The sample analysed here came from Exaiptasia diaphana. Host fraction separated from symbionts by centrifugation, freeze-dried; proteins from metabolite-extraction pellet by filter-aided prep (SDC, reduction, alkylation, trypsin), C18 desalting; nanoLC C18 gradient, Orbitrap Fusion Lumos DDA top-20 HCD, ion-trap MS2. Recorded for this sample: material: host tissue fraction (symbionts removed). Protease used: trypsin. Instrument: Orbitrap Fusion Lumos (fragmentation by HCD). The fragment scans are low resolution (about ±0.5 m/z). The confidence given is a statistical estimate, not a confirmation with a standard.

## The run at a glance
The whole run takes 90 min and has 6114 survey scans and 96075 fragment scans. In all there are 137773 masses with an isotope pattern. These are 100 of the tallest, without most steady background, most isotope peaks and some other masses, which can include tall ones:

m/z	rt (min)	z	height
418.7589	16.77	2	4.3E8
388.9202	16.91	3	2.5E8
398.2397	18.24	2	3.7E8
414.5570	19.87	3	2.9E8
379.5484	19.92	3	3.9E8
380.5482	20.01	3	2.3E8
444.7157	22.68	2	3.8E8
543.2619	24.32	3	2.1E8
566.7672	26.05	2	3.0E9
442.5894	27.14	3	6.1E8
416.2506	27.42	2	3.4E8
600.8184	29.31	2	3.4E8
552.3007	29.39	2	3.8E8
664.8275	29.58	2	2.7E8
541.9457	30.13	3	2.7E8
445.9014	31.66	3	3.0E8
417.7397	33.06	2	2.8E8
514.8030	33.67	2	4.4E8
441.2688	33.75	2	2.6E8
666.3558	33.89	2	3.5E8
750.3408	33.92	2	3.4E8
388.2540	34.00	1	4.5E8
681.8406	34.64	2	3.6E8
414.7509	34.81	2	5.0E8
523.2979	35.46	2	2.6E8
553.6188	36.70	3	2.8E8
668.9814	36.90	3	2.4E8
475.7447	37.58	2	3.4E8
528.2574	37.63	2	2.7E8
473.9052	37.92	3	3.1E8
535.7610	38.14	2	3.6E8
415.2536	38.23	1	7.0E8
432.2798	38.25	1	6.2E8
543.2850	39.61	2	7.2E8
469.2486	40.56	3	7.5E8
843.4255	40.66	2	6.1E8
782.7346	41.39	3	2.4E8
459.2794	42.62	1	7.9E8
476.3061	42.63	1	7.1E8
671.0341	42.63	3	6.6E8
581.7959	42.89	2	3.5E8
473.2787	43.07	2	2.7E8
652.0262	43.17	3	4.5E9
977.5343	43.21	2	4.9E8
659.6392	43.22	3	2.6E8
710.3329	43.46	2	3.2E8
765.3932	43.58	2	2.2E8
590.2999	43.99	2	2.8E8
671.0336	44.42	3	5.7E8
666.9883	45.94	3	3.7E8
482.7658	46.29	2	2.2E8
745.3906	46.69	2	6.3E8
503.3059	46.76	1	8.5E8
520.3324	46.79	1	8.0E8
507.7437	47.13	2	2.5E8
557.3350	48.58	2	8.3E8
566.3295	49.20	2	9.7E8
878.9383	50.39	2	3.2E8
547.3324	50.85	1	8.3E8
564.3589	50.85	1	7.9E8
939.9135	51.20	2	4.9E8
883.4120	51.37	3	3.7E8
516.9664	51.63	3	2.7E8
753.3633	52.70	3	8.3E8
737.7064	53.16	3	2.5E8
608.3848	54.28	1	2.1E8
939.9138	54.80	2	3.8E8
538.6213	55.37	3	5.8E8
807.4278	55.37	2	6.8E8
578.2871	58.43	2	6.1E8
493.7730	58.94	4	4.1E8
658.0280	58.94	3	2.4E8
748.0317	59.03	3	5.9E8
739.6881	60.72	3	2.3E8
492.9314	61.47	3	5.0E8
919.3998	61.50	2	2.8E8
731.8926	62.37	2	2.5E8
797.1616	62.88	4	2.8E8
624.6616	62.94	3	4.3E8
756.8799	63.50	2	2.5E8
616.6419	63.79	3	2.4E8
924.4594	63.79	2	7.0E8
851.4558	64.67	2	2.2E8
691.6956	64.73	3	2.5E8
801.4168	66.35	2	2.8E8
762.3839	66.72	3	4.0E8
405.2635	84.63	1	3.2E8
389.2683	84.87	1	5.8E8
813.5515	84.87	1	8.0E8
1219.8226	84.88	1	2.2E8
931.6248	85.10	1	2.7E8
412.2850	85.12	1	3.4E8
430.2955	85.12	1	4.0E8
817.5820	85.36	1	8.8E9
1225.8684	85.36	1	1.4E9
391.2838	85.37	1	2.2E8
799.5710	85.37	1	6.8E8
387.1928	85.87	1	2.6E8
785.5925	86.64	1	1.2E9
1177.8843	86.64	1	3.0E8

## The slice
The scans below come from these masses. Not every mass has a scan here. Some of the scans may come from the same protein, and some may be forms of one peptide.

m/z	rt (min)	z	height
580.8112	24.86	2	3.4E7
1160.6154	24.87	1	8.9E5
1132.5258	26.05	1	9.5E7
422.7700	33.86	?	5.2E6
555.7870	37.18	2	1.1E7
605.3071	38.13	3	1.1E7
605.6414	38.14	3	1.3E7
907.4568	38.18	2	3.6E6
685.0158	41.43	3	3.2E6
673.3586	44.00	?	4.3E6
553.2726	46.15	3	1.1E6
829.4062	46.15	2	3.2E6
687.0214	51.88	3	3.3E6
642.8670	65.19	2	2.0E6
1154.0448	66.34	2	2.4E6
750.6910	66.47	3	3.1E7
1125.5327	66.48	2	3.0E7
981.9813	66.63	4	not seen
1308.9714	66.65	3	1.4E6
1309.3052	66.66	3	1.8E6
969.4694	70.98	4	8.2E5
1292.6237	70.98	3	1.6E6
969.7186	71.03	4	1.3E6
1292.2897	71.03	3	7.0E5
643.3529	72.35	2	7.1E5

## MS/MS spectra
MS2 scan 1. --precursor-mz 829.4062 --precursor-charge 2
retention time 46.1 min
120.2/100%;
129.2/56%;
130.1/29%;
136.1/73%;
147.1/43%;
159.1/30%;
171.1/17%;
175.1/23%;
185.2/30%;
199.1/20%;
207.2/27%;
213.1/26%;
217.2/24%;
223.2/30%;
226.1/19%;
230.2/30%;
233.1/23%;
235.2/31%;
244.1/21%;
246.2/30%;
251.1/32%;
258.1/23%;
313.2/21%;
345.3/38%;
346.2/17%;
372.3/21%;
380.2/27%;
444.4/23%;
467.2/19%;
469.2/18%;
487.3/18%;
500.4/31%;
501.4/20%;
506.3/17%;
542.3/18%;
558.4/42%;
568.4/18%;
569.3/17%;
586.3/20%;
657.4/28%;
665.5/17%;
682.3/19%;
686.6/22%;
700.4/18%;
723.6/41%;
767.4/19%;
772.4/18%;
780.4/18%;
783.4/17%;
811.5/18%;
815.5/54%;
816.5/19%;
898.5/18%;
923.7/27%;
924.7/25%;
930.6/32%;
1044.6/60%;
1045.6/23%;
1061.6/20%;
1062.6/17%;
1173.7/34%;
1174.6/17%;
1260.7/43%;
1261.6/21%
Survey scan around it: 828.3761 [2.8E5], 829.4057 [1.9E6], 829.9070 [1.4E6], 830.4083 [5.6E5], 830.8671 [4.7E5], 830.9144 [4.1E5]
Interpretation: YSFSENDGTVNVVVK [0.99]
Peak assignments:
mz,ion
120.2,immonium F
129.2,y1-H2O
147.1,y1
223.2,a2
233.1,b2-H2O
246.2,y2
251.1,b2
345.3,y3
380.2,b3-H2O
444.4,y4
467.2,b4-H2O
558.4,y5
586.3,a5
657.4,y6
700.4,a6
815.5,y8
816.5,y8 iso1
930.6,y9
1044.6,y10
1045.6,y10 iso1
1173.7,y11
1174.6,y11 iso1
1260.7,y12
1261.6,y12 iso1

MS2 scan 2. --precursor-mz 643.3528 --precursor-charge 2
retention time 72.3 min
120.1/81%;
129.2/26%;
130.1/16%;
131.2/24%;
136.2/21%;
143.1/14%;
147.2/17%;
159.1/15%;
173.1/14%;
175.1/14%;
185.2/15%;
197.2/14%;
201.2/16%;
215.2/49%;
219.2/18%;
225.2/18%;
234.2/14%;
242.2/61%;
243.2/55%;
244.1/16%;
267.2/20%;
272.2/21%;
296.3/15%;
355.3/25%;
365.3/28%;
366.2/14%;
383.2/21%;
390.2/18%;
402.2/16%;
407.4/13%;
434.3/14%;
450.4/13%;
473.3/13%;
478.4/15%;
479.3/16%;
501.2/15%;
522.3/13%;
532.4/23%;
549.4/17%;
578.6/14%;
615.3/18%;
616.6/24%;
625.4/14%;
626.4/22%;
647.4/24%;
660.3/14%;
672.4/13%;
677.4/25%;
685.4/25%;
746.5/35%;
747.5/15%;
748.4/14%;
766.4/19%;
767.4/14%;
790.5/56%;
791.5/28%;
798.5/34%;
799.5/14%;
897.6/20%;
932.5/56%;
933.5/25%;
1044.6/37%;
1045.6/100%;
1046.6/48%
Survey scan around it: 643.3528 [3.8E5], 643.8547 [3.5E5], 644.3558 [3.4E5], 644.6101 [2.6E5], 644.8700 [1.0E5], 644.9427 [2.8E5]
Interpretation: (pyro)-QLASILQDSLSK [0.99]
Peak assignments:
mz,ion
129.2,y1-H2O
147.2,y1
197.2,a2
225.2,b2
234.2,y2
296.3,b3
355.3,a4
365.3,b4-H2O
383.2,b4
434.3,y4
478.4,b5-H2O
479.3,b5-NH3
549.4,y5
660.3,y6-NH3
677.4,y6
790.5,y7
791.5,y7 iso1

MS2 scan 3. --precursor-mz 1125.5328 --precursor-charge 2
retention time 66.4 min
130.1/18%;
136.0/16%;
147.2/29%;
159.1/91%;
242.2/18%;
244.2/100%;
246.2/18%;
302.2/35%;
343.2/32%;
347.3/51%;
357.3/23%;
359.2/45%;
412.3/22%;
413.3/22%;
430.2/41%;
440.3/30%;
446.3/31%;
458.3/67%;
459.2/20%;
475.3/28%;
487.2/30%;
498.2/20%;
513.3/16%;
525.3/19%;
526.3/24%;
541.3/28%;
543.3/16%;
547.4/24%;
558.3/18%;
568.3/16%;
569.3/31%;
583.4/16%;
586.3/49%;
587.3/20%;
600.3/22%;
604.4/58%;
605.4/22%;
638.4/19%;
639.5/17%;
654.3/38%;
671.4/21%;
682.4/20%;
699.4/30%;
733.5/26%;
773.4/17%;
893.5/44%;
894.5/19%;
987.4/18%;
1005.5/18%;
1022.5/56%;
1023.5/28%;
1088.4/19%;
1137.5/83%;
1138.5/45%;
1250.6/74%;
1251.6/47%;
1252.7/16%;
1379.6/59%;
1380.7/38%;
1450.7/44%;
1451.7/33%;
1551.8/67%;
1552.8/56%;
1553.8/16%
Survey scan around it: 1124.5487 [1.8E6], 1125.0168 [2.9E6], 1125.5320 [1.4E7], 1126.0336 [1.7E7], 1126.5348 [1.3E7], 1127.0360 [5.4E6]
Interpretation: VGWDQITAELDEC(cam)EGTVTVK [0.99]
Peak assignments:
mz,ion
130.1,y1-NH3
147.2,y1
159.1,immonium W
246.2,y2
343.2,b3
347.3,y3
430.2,a4
440.3,b4-H2O
446.3,y4
458.3,b4
459.2,b4 iso1
547.4,y5
558.3,a5
568.3,b5-H2O
569.3,b5-NH3 or y10++
586.3,b5
587.3,b5 iso1
604.4,y6
605.4,y6 iso1
671.4,a6
682.4,b6-NH3
699.4,b6
733.5,y7
893.5,y8
894.5,y8 iso1
1005.5,y9-NH3
1022.5,y9
1023.5,y9 iso1
1137.5,y10
1138.5,y10 iso1
1250.6,y11
1251.6,y11 iso1
1379.6,y12
1380.7,y12 iso1
1450.7,y13
1451.7,y13 iso1
1551.8,y14
1552.8,y14 iso1

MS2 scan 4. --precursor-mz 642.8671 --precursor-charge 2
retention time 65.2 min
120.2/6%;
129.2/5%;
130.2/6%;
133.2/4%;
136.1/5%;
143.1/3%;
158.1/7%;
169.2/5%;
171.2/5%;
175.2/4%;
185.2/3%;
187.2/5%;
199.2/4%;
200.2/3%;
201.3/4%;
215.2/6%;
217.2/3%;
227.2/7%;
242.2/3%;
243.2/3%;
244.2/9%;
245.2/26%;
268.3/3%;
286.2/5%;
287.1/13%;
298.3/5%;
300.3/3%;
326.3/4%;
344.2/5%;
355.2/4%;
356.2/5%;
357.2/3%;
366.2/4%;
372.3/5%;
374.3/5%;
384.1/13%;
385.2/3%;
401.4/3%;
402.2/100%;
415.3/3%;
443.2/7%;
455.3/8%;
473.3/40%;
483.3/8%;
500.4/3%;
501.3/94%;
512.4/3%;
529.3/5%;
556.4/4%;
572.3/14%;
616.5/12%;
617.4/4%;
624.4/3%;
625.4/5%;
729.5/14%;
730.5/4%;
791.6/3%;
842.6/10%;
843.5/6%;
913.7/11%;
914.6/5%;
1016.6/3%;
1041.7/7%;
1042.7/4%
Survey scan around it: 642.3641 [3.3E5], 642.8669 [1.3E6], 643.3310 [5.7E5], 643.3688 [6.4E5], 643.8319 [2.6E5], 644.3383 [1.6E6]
Interpretation: DQQALISALIGR [0.99]
Peak assignments:
mz,ion
158.1,y1-NH3
175.2,y1
215.2,y2-NH3
227.2,b2-NH3
244.2,b2
344.2,a3
355.2,b3-NH3
372.3,b3
415.3,a4
443.2,b4
529.3,y5
556.4,b5
616.5,y6
617.4,y6 iso1
729.5,y7
730.5,y7 iso1
842.6,y8
843.5,y8 iso1
913.7,y9
914.6,y9 iso1
1041.7,y10
1042.7,y10 iso1

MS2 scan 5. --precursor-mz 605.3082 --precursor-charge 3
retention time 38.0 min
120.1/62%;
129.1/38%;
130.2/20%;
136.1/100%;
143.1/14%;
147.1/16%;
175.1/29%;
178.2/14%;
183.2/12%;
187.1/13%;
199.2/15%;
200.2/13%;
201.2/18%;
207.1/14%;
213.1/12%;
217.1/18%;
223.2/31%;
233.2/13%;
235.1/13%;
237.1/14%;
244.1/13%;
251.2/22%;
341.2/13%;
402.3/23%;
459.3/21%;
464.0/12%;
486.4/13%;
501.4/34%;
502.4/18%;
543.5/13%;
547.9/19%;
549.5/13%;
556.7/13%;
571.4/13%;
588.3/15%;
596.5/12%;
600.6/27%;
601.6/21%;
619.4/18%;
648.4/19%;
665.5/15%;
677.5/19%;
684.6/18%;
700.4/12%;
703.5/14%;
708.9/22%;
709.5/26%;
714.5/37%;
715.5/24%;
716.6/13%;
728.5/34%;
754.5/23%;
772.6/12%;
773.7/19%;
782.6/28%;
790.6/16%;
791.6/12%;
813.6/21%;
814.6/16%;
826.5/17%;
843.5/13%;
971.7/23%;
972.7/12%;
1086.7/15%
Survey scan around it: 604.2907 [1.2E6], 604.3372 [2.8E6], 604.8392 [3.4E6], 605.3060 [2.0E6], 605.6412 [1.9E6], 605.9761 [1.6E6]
Against scan 1, this peptide measures about 156.10 Da heavier. Recurring here: scan 1's b2. Shifted by that mass: scan 1's y2 to 402.3 (y3 here), y3 to 501.4 (y4 here), y5 to 714.5 (y6 here), y6 to 813.6 (y7 here), y8 to 971.7 (y9 here).
Interpretation: YSFSENDGTVNVVVKR [0.99]
Peak assignments:
mz,ion
120.1,immonium F
136.1,immonium Y
175.1,y1
223.2,a2
251.2,b2
402.3,y3
486.4,y9++
501.4,y4
648.4,b12-H2O++
665.5,y12++
708.9,y13++
714.5,y6
728.5,b6
782.6,y14++
813.6,y7
843.5,b7
971.7,y9
972.7,y9 iso1
1086.7,y10

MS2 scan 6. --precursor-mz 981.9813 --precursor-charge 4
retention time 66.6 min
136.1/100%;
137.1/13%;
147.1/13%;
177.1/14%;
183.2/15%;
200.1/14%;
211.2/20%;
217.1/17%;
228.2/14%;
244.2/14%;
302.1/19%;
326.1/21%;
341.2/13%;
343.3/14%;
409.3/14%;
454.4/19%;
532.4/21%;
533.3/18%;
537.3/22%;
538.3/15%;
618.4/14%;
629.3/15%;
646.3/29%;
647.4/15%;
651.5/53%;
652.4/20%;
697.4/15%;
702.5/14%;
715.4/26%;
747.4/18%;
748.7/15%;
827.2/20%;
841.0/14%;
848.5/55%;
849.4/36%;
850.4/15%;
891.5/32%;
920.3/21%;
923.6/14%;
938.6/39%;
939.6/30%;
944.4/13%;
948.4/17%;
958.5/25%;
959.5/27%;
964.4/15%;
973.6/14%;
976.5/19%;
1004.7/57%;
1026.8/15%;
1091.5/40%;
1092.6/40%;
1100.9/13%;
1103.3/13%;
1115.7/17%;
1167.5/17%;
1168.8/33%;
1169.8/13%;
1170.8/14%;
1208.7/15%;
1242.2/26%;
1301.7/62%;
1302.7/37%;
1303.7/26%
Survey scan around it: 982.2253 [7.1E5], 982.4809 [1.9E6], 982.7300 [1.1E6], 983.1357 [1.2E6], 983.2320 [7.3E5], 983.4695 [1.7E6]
Interpretation: SETTNIPASIKVDLNPGSATADDYYPLDQPTIQFDK [0.90]
Peak assignments:
mz,ion
136.1,immonium Y
147.1,y1
217.1,b2
244.2,y2-H2O
409.3,y3
537.3,y4
629.3,b6-NH3
646.3,b6
647.4,b6 iso1
651.5,y11++
841.0,b16++
848.5,y7
849.4,y7 iso1
948.4,b19++
958.5,y8-H2O
959.5,y8-NH3
976.5,y8
1091.5,y9
1301.7,y11
1302.7,y11 iso1

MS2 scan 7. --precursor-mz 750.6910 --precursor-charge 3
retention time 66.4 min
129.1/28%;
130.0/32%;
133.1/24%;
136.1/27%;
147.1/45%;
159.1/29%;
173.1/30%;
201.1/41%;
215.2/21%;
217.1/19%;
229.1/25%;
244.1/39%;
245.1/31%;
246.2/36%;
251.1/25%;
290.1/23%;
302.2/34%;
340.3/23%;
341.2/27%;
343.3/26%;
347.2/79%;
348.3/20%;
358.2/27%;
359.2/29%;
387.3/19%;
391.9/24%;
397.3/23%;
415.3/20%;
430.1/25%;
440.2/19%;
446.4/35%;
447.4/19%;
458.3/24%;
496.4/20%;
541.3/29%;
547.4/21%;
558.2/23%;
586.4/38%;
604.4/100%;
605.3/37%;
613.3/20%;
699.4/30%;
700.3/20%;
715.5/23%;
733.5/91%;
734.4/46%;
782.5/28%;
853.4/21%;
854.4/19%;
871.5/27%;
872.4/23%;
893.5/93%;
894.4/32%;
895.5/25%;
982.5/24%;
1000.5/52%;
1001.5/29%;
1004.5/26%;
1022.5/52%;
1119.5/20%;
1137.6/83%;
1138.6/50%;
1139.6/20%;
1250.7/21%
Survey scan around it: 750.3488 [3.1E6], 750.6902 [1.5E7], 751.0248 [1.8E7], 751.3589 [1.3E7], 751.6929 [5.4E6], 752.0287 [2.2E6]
The same neutral mass as scan 3, in a different charge state and at about the same time. Shared peaks include scan 3's y4, y5, y6, y7, y8, y9, y10 and y11.
Interpretation: VGWDQITAELDEC(cam)EGTVTVK [0.99]
Peak assignments:
mz,ion
129.1,a2 or y1-H2O
147.1,y1
159.1,immonium W
246.2,y2
343.3,b3
347.2,y3
440.2,b4-H2O
446.4,y4
458.3,b4
547.4,y5
586.4,b5 or y6-H2O
604.4,y6
605.3,y6 iso1
699.4,b6
715.5,y7-H2O
733.5,y7
734.4,y7 iso1
782.5,b7-H2O
853.4,b8-H2O
871.5,b8
893.5,y8
894.4,y8 iso1
982.5,b9-H2O
1000.5,b9
1001.5,b9 iso1
1004.5,y9-H2O
1022.5,y9
1119.5,y10-H2O
1137.6,y10
1138.6,y10 iso1
1250.7,y11

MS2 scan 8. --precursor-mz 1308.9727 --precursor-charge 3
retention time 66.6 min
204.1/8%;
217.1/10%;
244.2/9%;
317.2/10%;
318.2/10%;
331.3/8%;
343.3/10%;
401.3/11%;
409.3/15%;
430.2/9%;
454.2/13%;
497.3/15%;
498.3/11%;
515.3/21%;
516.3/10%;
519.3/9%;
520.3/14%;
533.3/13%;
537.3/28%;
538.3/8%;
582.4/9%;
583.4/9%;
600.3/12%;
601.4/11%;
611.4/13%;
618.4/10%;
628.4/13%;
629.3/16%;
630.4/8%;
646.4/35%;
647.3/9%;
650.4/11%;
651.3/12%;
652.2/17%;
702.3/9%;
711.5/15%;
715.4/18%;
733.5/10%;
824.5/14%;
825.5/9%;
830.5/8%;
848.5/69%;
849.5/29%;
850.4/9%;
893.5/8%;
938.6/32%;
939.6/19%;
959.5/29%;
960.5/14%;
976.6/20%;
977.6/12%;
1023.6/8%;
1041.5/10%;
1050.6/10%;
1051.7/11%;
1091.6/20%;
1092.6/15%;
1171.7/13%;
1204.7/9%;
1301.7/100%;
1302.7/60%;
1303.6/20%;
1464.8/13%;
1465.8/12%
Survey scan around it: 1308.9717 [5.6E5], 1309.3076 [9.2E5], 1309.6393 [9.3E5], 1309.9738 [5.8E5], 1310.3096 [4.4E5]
The same neutral mass as scan 6, at another charge and at about the same time. Recurring here: that scan's b2, b6, y3, y4, y7, y8, y9 and y11.
Interpretation: SETTNIPASIKVDLNPGSATADDYYPLDQPTIQFDK [0.90]
Peak assignments:
mz,ion
217.1,b2
244.2,y2-H2O
318.2,b3
401.3,b4-H2O
409.3,y3
515.3,b5-H2O
520.3,y4-NH3
533.3,b5
537.3,y4
538.3,y4 iso1
618.4,a6
628.4,b6-H2O
646.4,b6
647.3,b6 iso1
650.4,y5
715.4,a7
830.5,y7-H2O
848.5,y7
849.5,y7 iso1
959.5,y8-NH3
960.5,y8-NH3 iso1
976.6,y8
977.6,y8 iso1
1091.6,y9
1092.6,y9 iso1
1171.7,y21++
1204.7,y10
1301.7,y11
1302.7,y11 iso1
1464.8,y12
1465.8,y12 iso1

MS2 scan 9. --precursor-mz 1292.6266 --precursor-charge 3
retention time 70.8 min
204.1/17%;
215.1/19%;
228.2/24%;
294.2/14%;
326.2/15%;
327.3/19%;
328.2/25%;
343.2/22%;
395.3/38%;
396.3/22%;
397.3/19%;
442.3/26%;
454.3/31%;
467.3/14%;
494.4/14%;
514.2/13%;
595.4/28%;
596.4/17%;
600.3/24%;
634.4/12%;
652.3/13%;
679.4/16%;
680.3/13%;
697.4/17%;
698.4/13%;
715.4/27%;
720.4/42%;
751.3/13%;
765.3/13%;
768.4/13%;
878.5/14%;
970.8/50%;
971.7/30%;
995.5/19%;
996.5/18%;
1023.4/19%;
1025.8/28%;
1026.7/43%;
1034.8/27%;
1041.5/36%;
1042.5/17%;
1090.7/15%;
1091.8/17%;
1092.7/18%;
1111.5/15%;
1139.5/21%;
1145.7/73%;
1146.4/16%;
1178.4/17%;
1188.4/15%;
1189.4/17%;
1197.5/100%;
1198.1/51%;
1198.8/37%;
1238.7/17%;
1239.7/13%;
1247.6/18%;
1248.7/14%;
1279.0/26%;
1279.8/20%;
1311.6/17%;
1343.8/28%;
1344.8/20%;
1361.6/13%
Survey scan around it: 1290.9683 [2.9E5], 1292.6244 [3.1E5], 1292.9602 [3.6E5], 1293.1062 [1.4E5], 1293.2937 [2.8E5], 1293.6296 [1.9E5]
Interpretation: VDLNPGSATADDYYPLDQPTIQFDKDATEVTVTFK picked at isotope +1 [0.95]
Peak assignments:
mz,ion
215.1,b2
294.2,y2
328.2,b3
395.3,y3
442.3,b4
494.4,y4
595.4,y5
970.8,y17++
995.5,y9
1023.4,b11-H2O
1034.8,y18++
1041.5,b11
1042.5,b11 iso1
1145.7,y31+++
1188.4,b22++ or y21-H2O++
1197.5,y21++
1238.7,y11
1239.7,y11 iso1
1279.0,y22++

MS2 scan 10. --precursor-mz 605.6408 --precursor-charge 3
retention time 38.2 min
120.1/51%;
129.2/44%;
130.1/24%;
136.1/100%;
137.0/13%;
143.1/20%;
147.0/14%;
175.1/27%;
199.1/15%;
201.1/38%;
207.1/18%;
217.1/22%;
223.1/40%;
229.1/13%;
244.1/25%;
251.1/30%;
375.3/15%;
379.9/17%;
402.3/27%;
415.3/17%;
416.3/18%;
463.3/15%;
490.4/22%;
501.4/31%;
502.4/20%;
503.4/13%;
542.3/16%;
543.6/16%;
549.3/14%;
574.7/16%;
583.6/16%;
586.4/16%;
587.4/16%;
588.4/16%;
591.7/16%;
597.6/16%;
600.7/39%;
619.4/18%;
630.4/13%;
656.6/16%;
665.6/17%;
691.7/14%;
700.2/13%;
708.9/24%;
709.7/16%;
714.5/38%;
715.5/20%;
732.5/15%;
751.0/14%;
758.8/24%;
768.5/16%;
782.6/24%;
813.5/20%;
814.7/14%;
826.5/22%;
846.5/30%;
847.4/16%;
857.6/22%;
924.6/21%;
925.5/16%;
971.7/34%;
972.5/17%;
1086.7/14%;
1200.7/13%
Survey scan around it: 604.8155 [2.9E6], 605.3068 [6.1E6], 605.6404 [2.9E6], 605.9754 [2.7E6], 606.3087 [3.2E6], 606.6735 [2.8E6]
Interpretation: YSFSENDGTVNVVVKR picked at isotope +1 [0.99]
Peak assignments:
mz,ion
120.1,immonium F
136.1,immonium Y
175.1,y1
223.1,a2
251.1,b2
402.3,y3
501.4,y4
600.7,y11++
665.6,y12++
708.9,y13++
714.5,y6
715.5,y6 iso1
782.6,y14++
813.5,y7
971.7,y9
972.5,y9 iso1
1086.7,y10
1200.7,y11

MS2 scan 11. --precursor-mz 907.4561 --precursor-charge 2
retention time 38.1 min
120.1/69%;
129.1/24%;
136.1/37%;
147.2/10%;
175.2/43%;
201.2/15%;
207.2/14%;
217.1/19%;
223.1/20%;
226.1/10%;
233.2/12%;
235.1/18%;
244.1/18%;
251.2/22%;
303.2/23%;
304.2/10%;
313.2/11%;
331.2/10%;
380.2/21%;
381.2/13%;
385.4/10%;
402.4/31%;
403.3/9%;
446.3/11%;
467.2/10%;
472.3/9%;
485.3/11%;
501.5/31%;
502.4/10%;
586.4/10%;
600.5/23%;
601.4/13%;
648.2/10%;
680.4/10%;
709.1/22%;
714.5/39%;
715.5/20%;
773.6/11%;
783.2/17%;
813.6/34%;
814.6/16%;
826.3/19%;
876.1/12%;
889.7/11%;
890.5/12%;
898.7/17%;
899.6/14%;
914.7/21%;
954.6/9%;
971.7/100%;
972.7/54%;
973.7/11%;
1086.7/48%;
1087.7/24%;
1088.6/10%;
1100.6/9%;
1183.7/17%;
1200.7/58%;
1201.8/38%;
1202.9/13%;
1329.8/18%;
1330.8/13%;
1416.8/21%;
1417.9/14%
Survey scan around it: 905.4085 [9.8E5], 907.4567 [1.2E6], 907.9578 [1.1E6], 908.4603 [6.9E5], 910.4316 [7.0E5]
Same neutral mass as scan 5, at another charge and at about the same time. Shared peaks include that scan's y1, y3, y4, y6, y7, y9, y10 and y13++.
Interpretation: YSFSENDGTVNVVVKR [0.99]
Peak assignments:
mz,ion
120.1,immonium F
175.2,y1
223.1,a2
233.2,b2-H2O
251.2,b2
303.2,y2
380.2,b3-H2O
385.4,y3-NH3
402.4,y3
403.3,y3 iso1
467.2,b4-H2O
485.3,b4
501.5,y4
502.4,y4 iso1
600.5,y5
709.1,y13++
714.5,y6
715.5,y6 iso1
813.6,y7
814.6,y7 iso1
826.3,b7-NH3
898.7,parent-H2O++
914.7,y8
954.6,y9-NH3
971.7,y9
972.7,y9 iso1
1086.7,y10
1087.7,y10 iso1
1100.6,b10
1183.7,y11-NH3
1200.7,y11
1201.8,y11 iso1
1329.8,y12
1330.8,y12 iso1
1416.8,y13
1417.9,y13 iso1

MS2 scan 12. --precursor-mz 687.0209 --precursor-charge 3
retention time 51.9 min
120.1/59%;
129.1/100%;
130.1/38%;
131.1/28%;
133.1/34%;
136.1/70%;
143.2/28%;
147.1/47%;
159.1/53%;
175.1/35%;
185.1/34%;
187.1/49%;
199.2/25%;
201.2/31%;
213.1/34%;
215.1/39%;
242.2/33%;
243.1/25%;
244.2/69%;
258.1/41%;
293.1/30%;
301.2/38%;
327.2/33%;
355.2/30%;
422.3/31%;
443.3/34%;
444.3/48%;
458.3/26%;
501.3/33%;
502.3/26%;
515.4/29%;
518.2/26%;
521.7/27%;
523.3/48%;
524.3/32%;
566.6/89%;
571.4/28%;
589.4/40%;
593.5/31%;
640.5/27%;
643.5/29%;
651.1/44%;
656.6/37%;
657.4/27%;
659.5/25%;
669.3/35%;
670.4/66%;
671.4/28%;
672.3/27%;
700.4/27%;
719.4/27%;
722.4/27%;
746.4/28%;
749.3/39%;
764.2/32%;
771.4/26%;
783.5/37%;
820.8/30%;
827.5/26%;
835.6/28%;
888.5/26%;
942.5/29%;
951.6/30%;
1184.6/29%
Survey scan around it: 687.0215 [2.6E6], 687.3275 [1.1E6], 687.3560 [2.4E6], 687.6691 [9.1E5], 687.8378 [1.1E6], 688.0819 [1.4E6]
Interpretation: GTC(cam)TLTIKDQSAIFTFQK [0.99]
Peak assignments:
mz,ion
120.1,immonium F
129.1,y1-H2O
147.1,y1
159.1,b2
301.2,b3-H2O
422.3,y3
523.3,y4
670.4,y5
671.4,y5 iso1
719.4,a7
764.2,y13++
783.5,y6
820.8,y14++
1184.6,y10

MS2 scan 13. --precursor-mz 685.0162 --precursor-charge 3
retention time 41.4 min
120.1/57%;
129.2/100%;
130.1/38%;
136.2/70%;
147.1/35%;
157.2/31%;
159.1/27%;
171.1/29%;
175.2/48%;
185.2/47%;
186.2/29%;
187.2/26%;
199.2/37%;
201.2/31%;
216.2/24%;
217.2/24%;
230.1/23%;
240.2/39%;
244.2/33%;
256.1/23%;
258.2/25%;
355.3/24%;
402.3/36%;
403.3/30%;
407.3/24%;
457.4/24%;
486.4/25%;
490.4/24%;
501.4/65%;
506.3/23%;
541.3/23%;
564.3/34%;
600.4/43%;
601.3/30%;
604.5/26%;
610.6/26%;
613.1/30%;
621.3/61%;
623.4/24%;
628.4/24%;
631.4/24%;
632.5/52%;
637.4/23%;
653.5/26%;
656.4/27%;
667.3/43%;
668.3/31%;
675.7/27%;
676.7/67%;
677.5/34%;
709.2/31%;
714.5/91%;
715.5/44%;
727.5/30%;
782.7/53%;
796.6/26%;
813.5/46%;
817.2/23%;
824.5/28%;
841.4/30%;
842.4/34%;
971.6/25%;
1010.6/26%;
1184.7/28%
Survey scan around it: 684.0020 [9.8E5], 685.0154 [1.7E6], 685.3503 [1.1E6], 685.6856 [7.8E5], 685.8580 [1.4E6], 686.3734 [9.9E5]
Relative to scan 5, this peptide measures about 239.12 Da heavier. The peaks in common include that scan's y1, y3, y4, y6, y7, y9++, y13++ and y14++. Shifted by that mass: scan 5's b2 to 490.4 (b4 here).
Interpretation: (pyro)-QKYSFSENDGTVNVVVKR [0.99]
Peak assignments:
mz,ion
120.1,immonium F
136.2,immonium Y
157.2,y1-H2O
175.2,y1
240.2,b2
402.3,y3
407.3,y7++
486.4,y9++
490.4,b4
501.4,y4
600.4,y5
637.4,b5
656.4,y12-H2O++
709.2,y13++
714.5,y6
715.5,y6 iso1
727.5,b13++
782.7,y14++
796.6,y7-NH3
813.5,y7
971.6,y9 or y17++

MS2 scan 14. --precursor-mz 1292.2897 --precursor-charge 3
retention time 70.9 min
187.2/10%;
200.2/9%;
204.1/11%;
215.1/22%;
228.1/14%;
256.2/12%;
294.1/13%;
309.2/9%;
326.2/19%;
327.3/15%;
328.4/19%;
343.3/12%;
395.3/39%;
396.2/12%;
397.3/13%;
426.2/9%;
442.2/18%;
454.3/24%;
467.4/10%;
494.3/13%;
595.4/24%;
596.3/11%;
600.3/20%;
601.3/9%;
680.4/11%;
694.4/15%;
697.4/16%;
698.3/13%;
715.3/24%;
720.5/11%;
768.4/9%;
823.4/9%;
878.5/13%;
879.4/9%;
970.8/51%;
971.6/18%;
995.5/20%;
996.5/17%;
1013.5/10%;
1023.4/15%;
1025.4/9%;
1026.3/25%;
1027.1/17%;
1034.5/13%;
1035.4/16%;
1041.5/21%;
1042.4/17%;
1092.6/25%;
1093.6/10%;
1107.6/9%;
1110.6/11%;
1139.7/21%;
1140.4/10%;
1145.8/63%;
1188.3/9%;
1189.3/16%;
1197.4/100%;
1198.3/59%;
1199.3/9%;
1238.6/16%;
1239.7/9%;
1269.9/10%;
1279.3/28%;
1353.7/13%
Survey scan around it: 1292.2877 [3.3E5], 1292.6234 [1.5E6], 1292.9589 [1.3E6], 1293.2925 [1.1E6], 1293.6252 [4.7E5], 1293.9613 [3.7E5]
Interpretation: VDLNPGSATADDYYPLDQPTIQFDKDATEVTVTFK [0.99]
Peak assignments:
mz,ion
187.2,a2
215.1,b2
294.1,y2
328.4,b3
395.3,y3
396.2,y3 iso1
442.2,b4
494.3,y4
595.4,y5
694.4,y6
823.4,y7
970.8,y17++
995.5,y9
1013.5,a11
1034.5,y18++
1041.5,b11
1042.4,b11 iso1
1110.6,y10
1188.3,b22++ or y21-H2O++
1197.4,y21++
1238.6,y11
1239.7,y11 iso1
1353.7,y12

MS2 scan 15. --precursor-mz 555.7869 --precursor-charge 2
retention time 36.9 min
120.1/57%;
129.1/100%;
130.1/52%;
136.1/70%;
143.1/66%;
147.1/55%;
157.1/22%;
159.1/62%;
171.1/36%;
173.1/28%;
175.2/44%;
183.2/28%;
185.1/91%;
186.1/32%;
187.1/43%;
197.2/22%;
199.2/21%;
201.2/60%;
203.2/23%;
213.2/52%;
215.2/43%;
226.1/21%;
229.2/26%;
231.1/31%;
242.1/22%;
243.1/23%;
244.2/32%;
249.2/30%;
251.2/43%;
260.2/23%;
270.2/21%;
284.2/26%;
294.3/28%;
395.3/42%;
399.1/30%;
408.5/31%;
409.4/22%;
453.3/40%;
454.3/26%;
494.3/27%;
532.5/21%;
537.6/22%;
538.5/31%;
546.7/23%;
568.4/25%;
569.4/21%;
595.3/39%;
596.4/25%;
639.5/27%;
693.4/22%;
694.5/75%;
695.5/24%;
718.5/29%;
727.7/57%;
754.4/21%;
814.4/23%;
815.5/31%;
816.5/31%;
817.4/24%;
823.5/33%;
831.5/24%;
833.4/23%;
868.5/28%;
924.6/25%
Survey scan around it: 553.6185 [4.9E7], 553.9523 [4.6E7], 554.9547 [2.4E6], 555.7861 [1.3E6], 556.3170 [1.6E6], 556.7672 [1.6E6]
Against scan 14, this peptide measures about 2764.29 Da lighter. The peaks in common include scan 14's y2, y3, y4, y5, y6 and y7.
Interpretation: DATEVTVTFK [0.99]
Peak assignments:
mz,ion
120.1,immonium F
129.1,y1-H2O
147.1,y1
159.1,a2
187.1,b2
260.2,a3
270.2,b3-H2O
294.3,y2
395.3,y3
399.1,b4-H2O
494.3,y4
546.7,parent-H2O++
595.3,y5
694.5,y6
695.5,y6 iso1
823.5,y7
924.6,y8

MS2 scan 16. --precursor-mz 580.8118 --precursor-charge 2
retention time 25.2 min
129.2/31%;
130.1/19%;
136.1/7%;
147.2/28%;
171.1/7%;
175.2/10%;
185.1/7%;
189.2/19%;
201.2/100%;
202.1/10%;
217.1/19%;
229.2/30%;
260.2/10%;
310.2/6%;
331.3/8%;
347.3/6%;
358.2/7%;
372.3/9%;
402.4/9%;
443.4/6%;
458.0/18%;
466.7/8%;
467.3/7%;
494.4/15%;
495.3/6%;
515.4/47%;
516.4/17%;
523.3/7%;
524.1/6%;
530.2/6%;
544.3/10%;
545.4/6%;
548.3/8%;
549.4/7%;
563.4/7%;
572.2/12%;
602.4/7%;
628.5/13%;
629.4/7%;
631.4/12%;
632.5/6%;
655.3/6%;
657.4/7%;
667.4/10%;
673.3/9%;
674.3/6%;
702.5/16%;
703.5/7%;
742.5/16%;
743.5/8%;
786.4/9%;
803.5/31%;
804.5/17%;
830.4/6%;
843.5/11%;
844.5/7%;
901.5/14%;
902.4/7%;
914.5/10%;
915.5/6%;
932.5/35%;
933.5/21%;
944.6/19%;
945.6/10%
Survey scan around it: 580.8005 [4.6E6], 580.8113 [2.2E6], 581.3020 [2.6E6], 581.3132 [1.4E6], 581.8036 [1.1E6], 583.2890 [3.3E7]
Interpretation: SETTNIPASIK [0.99]
Peak assignments:
mz,ion
129.2,y1-H2O
147.2,y1
189.2,a2
217.1,b2
260.2,y2
347.3,y3
515.4,y5
516.4,y5 iso1
628.5,y6
742.5,y7
786.4,a8
843.5,y8
844.5,y8 iso1
901.5,b9
902.4,b9 iso1
944.6,y9
945.6,y9 iso1

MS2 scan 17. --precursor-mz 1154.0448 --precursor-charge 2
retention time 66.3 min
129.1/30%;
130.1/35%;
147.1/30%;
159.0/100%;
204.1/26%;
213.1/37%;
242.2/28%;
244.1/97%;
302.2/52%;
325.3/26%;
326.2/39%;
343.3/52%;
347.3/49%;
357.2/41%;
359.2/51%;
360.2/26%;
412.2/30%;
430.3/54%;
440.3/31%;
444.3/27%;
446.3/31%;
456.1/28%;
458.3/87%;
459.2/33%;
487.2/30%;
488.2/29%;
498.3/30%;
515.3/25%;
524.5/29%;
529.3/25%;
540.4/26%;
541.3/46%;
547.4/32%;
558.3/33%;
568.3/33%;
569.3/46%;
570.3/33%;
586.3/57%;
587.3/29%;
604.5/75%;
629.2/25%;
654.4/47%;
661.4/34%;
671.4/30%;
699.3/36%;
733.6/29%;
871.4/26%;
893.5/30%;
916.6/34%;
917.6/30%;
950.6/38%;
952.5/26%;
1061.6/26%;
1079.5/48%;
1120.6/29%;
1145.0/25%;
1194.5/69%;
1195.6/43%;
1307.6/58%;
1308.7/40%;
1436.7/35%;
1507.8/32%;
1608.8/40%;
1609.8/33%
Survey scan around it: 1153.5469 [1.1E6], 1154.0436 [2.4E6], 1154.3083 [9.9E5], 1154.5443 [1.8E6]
Compared with scan 7, the neutral mass is about 57.02 Da heavier. Shared peaks include that scan's b8, y1, y3, y4, y5, y6, y7 and y8. Shifted by that mass: that scan's y9 to 1079.5, y10 to 1194.5, y11 to 1307.6.
Interpretation: VGWDQITAELDE(cam)C(cam)EGTVTVK [0.55]; alternatively VGWDQITAELDEC(cam)E(cam)GTVTVK [0.20]
Positional isomers that this scan does not fully resolve.
Peak assignments, taking the likeliest candidate:
mz,ion
129.1,a2
147.1,y1
159.0,immonium W
325.3,b3-H2O
343.3,b3
347.3,y3
430.3,a4
440.3,b4-H2O
446.3,y4
458.3,b4
459.2,b4 iso1
529.3,y5-H2O
547.4,y5
558.3,a5
568.3,b5-H2O
569.3,b5-NH3
586.3,b5
587.3,b5 iso1
604.5,y6
654.4,y11++
671.4,a6
699.3,b6
733.6,y7
871.4,b8
893.5,y8
1061.6,y9-H2O
1079.5,y9
1145.0,parent-H2O++
1194.5,y10
1195.6,y10 iso1
1307.6,y11
1308.7,y11 iso1
1436.7,y12
1507.8,y13
1608.8,y14
1609.8,y14 iso1

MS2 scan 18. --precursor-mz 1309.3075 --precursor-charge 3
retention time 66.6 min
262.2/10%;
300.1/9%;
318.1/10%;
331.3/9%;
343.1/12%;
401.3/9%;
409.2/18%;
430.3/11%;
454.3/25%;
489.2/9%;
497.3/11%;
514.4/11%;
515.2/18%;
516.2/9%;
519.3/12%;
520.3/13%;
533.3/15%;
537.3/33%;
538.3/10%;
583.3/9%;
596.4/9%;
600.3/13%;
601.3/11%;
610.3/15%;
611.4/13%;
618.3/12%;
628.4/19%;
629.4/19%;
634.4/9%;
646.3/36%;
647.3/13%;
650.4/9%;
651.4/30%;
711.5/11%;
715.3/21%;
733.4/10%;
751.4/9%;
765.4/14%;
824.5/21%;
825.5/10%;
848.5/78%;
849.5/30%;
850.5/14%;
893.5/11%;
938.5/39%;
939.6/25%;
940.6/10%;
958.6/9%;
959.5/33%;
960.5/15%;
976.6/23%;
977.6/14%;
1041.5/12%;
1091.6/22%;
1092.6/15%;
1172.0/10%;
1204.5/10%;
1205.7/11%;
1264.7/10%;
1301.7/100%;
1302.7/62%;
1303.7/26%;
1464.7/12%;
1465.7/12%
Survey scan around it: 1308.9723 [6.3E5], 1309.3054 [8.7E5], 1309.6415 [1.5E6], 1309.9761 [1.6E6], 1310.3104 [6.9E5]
Interpretation: SETTNIPASIKVDLNPGSATADDYYPLDQPTIQFDK picked at isotope +1 [0.90]
Peak assignments:
mz,ion
262.2,y2
300.1,b3-H2O
318.1,b3
401.3,b4-H2O
409.2,y3
515.2,b5-H2O
519.3,y4-H2O
520.3,y4-NH3
533.3,b5
537.3,y4
538.3,y4 iso1
628.4,b6-H2O
646.3,b6
647.3,b6 iso1
650.4,y5
651.4,y11++
751.4,y6
848.5,y7
849.5,y7 iso1
958.6,y8-H2O
959.5,y8-NH3
960.5,y8-NH3 iso1
976.6,y8
977.6,y8 iso1
1091.6,y9
1092.6,y9 iso1
1204.5,y10
1301.7,y11
1302.7,y11 iso1
1464.7,y12
1465.7,y12 iso1

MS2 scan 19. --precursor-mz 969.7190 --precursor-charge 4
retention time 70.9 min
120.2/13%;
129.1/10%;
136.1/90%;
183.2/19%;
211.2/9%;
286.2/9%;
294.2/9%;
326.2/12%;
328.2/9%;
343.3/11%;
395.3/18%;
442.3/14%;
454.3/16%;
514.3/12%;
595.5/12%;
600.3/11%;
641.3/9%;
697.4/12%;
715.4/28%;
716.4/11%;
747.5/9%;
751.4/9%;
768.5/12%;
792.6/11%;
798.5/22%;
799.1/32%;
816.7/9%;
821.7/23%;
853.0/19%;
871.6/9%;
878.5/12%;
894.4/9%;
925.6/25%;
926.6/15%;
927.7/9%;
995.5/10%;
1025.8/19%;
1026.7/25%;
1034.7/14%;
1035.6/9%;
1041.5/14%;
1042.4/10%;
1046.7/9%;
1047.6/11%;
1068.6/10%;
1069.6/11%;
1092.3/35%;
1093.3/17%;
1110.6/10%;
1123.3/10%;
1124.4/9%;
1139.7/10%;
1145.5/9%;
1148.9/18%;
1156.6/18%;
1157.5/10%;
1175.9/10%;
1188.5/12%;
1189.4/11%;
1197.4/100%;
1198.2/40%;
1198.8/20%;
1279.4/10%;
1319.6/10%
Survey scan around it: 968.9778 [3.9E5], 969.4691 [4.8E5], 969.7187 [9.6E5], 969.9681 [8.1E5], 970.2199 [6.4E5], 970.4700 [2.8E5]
Interpretation: VDLNPGSATADDYYPLDQPTIQFDKDATEVTVTFK picked at isotope +1 [0.98]
Peak assignments:
mz,ion
120.2,immonium F
129.1,y1-H2O
136.1,immonium Y
294.2,y2
328.2,b3
395.3,y3
442.3,b4
595.5,y5
871.6,y15++
995.5,y9
1034.7,y18++
1041.5,b11
1042.4,b11 iso1
1092.3,y19++
1110.6,y10
1148.9,y20++
1156.6,b12
1157.5,b12 iso1
1197.4,y21++
1319.6,b13

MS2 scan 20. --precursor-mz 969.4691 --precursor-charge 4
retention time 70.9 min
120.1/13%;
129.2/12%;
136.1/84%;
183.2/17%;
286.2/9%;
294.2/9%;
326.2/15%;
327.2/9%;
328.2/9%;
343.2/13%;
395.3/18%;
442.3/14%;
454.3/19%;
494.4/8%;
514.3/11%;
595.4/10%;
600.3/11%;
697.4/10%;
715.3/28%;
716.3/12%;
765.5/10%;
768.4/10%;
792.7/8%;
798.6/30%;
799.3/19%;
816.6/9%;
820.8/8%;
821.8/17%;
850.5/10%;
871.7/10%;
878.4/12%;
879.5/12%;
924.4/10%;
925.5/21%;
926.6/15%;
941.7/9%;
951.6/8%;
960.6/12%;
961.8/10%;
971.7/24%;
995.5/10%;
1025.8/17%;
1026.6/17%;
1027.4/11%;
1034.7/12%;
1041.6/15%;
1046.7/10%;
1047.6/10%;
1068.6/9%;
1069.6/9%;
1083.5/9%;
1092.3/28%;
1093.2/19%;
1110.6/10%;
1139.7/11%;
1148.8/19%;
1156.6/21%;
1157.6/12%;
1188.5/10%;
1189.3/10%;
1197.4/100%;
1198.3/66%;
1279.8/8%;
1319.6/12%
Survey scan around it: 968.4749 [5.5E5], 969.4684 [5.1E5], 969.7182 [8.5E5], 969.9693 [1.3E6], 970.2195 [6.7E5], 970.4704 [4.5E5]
The same neutral mass as scan 14, in a different charge state and at about the same time. Shared peaks include that scan's y2, y3, y4, y5, y9, y10, y18++ and y21++.
Interpretation: VDLNPGSATADDYYPLDQPTIQFDKDATEVTVTFK [0.99]
Peak assignments:
mz,ion
120.1,immonium F
129.2,y1-H2O
136.1,immonium Y
294.2,y2
328.2,b3
395.3,y3
442.3,b4
494.4,y4
595.4,y5
871.7,y15++
995.5,y9
1034.7,y18++
1041.6,b11
1092.3,y19++
1110.6,y10
1148.8,y20++
1156.6,b12
1157.6,b12 iso1
1197.4,y21++
1319.6,b13

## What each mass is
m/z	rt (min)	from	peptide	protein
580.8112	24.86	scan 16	SETTNIPASIK	Calx-beta domain-containing protein (A0A913X3T9)
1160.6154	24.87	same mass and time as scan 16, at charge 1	SETTNIPASIK	Calx-beta domain-containing protein (A0A913X3T9)
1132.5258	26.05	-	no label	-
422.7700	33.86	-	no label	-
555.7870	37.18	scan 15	DATEVTVTFK	Calx-beta domain-containing protein (A0A913X3T9)
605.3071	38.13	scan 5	YSFSENDGTVNVVVKR	Calx-beta domain-containing protein (A0A913X3T9)
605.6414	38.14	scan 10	YSFSENDGTVNVVVKR picked at isotope +1	Calx-beta domain-containing protein (A0A913X3T9)
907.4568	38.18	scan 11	YSFSENDGTVNVVVKR	Calx-beta domain-containing protein (A0A913X3T9)
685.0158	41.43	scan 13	(pyro)-QKYSFSENDGTVNVVVKR	Calx-beta domain-containing protein (A0A913X3T9)
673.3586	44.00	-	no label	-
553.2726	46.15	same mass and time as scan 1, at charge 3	YSFSENDGTVNVVVK	Calx-beta domain-containing protein (A0A913X3T9)
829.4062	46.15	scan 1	YSFSENDGTVNVVVK	Calx-beta domain-containing protein (A0A913X3T9)
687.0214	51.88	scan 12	GTC(cam)TLTIKDQSAIFTFQK	Calx-beta domain-containing protein (A0A913X3T9)
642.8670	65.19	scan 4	DQQALISALIGR	Reverse transcriptase domain-containing protein (A0A913Y316)
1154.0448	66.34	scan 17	VGWDQITAELDE(cam)C(cam)EGTVTVK (uncertain)	Calx-beta domain-containing protein (A0A913X3T9), if the peptide is right
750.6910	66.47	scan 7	VGWDQITAELDEC(cam)EGTVTVK	Calx-beta domain-containing protein (A0A913X3T9)
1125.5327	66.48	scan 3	VGWDQITAELDEC(cam)EGTVTVK	Calx-beta domain-containing protein (A0A913X3T9)
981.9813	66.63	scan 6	SETTNIPASIKVDLNPGSATADDYYPLDQPTIQFDK	Calx-beta domain-containing protein (A0A913X3T9)
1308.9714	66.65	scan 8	SETTNIPASIKVDLNPGSATADDYYPLDQPTIQFDK	Calx-beta domain-containing protein (A0A913X3T9)
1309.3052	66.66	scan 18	SETTNIPASIKVDLNPGSATADDYYPLDQPTIQFDK picked at isotope +1	Calx-beta domain-containing protein (A0A913X3T9)
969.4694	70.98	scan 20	VDLNPGSATADDYYPLDQPTIQFDKDATEVTVTFK	Calx-beta domain-containing protein (A0A913X3T9)
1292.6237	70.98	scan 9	VDLNPGSATADDYYPLDQPTIQFDKDATEVTVTFK picked at isotope +1	Calx-beta domain-containing protein (A0A913X3T9)
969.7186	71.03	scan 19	VDLNPGSATADDYYPLDQPTIQFDKDATEVTVTFK picked at isotope +1	Calx-beta domain-containing protein (A0A913X3T9)
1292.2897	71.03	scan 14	VDLNPGSATADDYYPLDQPTIQFDKDATEVTVTFK	Calx-beta domain-containing protein (A0A913X3T9)
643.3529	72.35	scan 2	(pyro)-QLASILQDSLSK	Reverse transcriptase domain-containing protein (A0A913Y316)

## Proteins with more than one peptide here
- Scans 1, 3, 5, 6, 7, 8, 9, 10, 11, 12, 13, 14, 15, 16, 18, 19 and 20: 9 peptides of Calx-beta domain-containing protein (A0A913X3T9). These scans cover residues 83-102, 106-151 and 183-218 of its 310 residues. Scan 17 may belong here too.
- Scans 2 and 4: 2 peptides of Reverse transcriptase domain-containing protein (A0A913Y316). These scans cover residues 168-179 and 803-814 of its 1947 residues.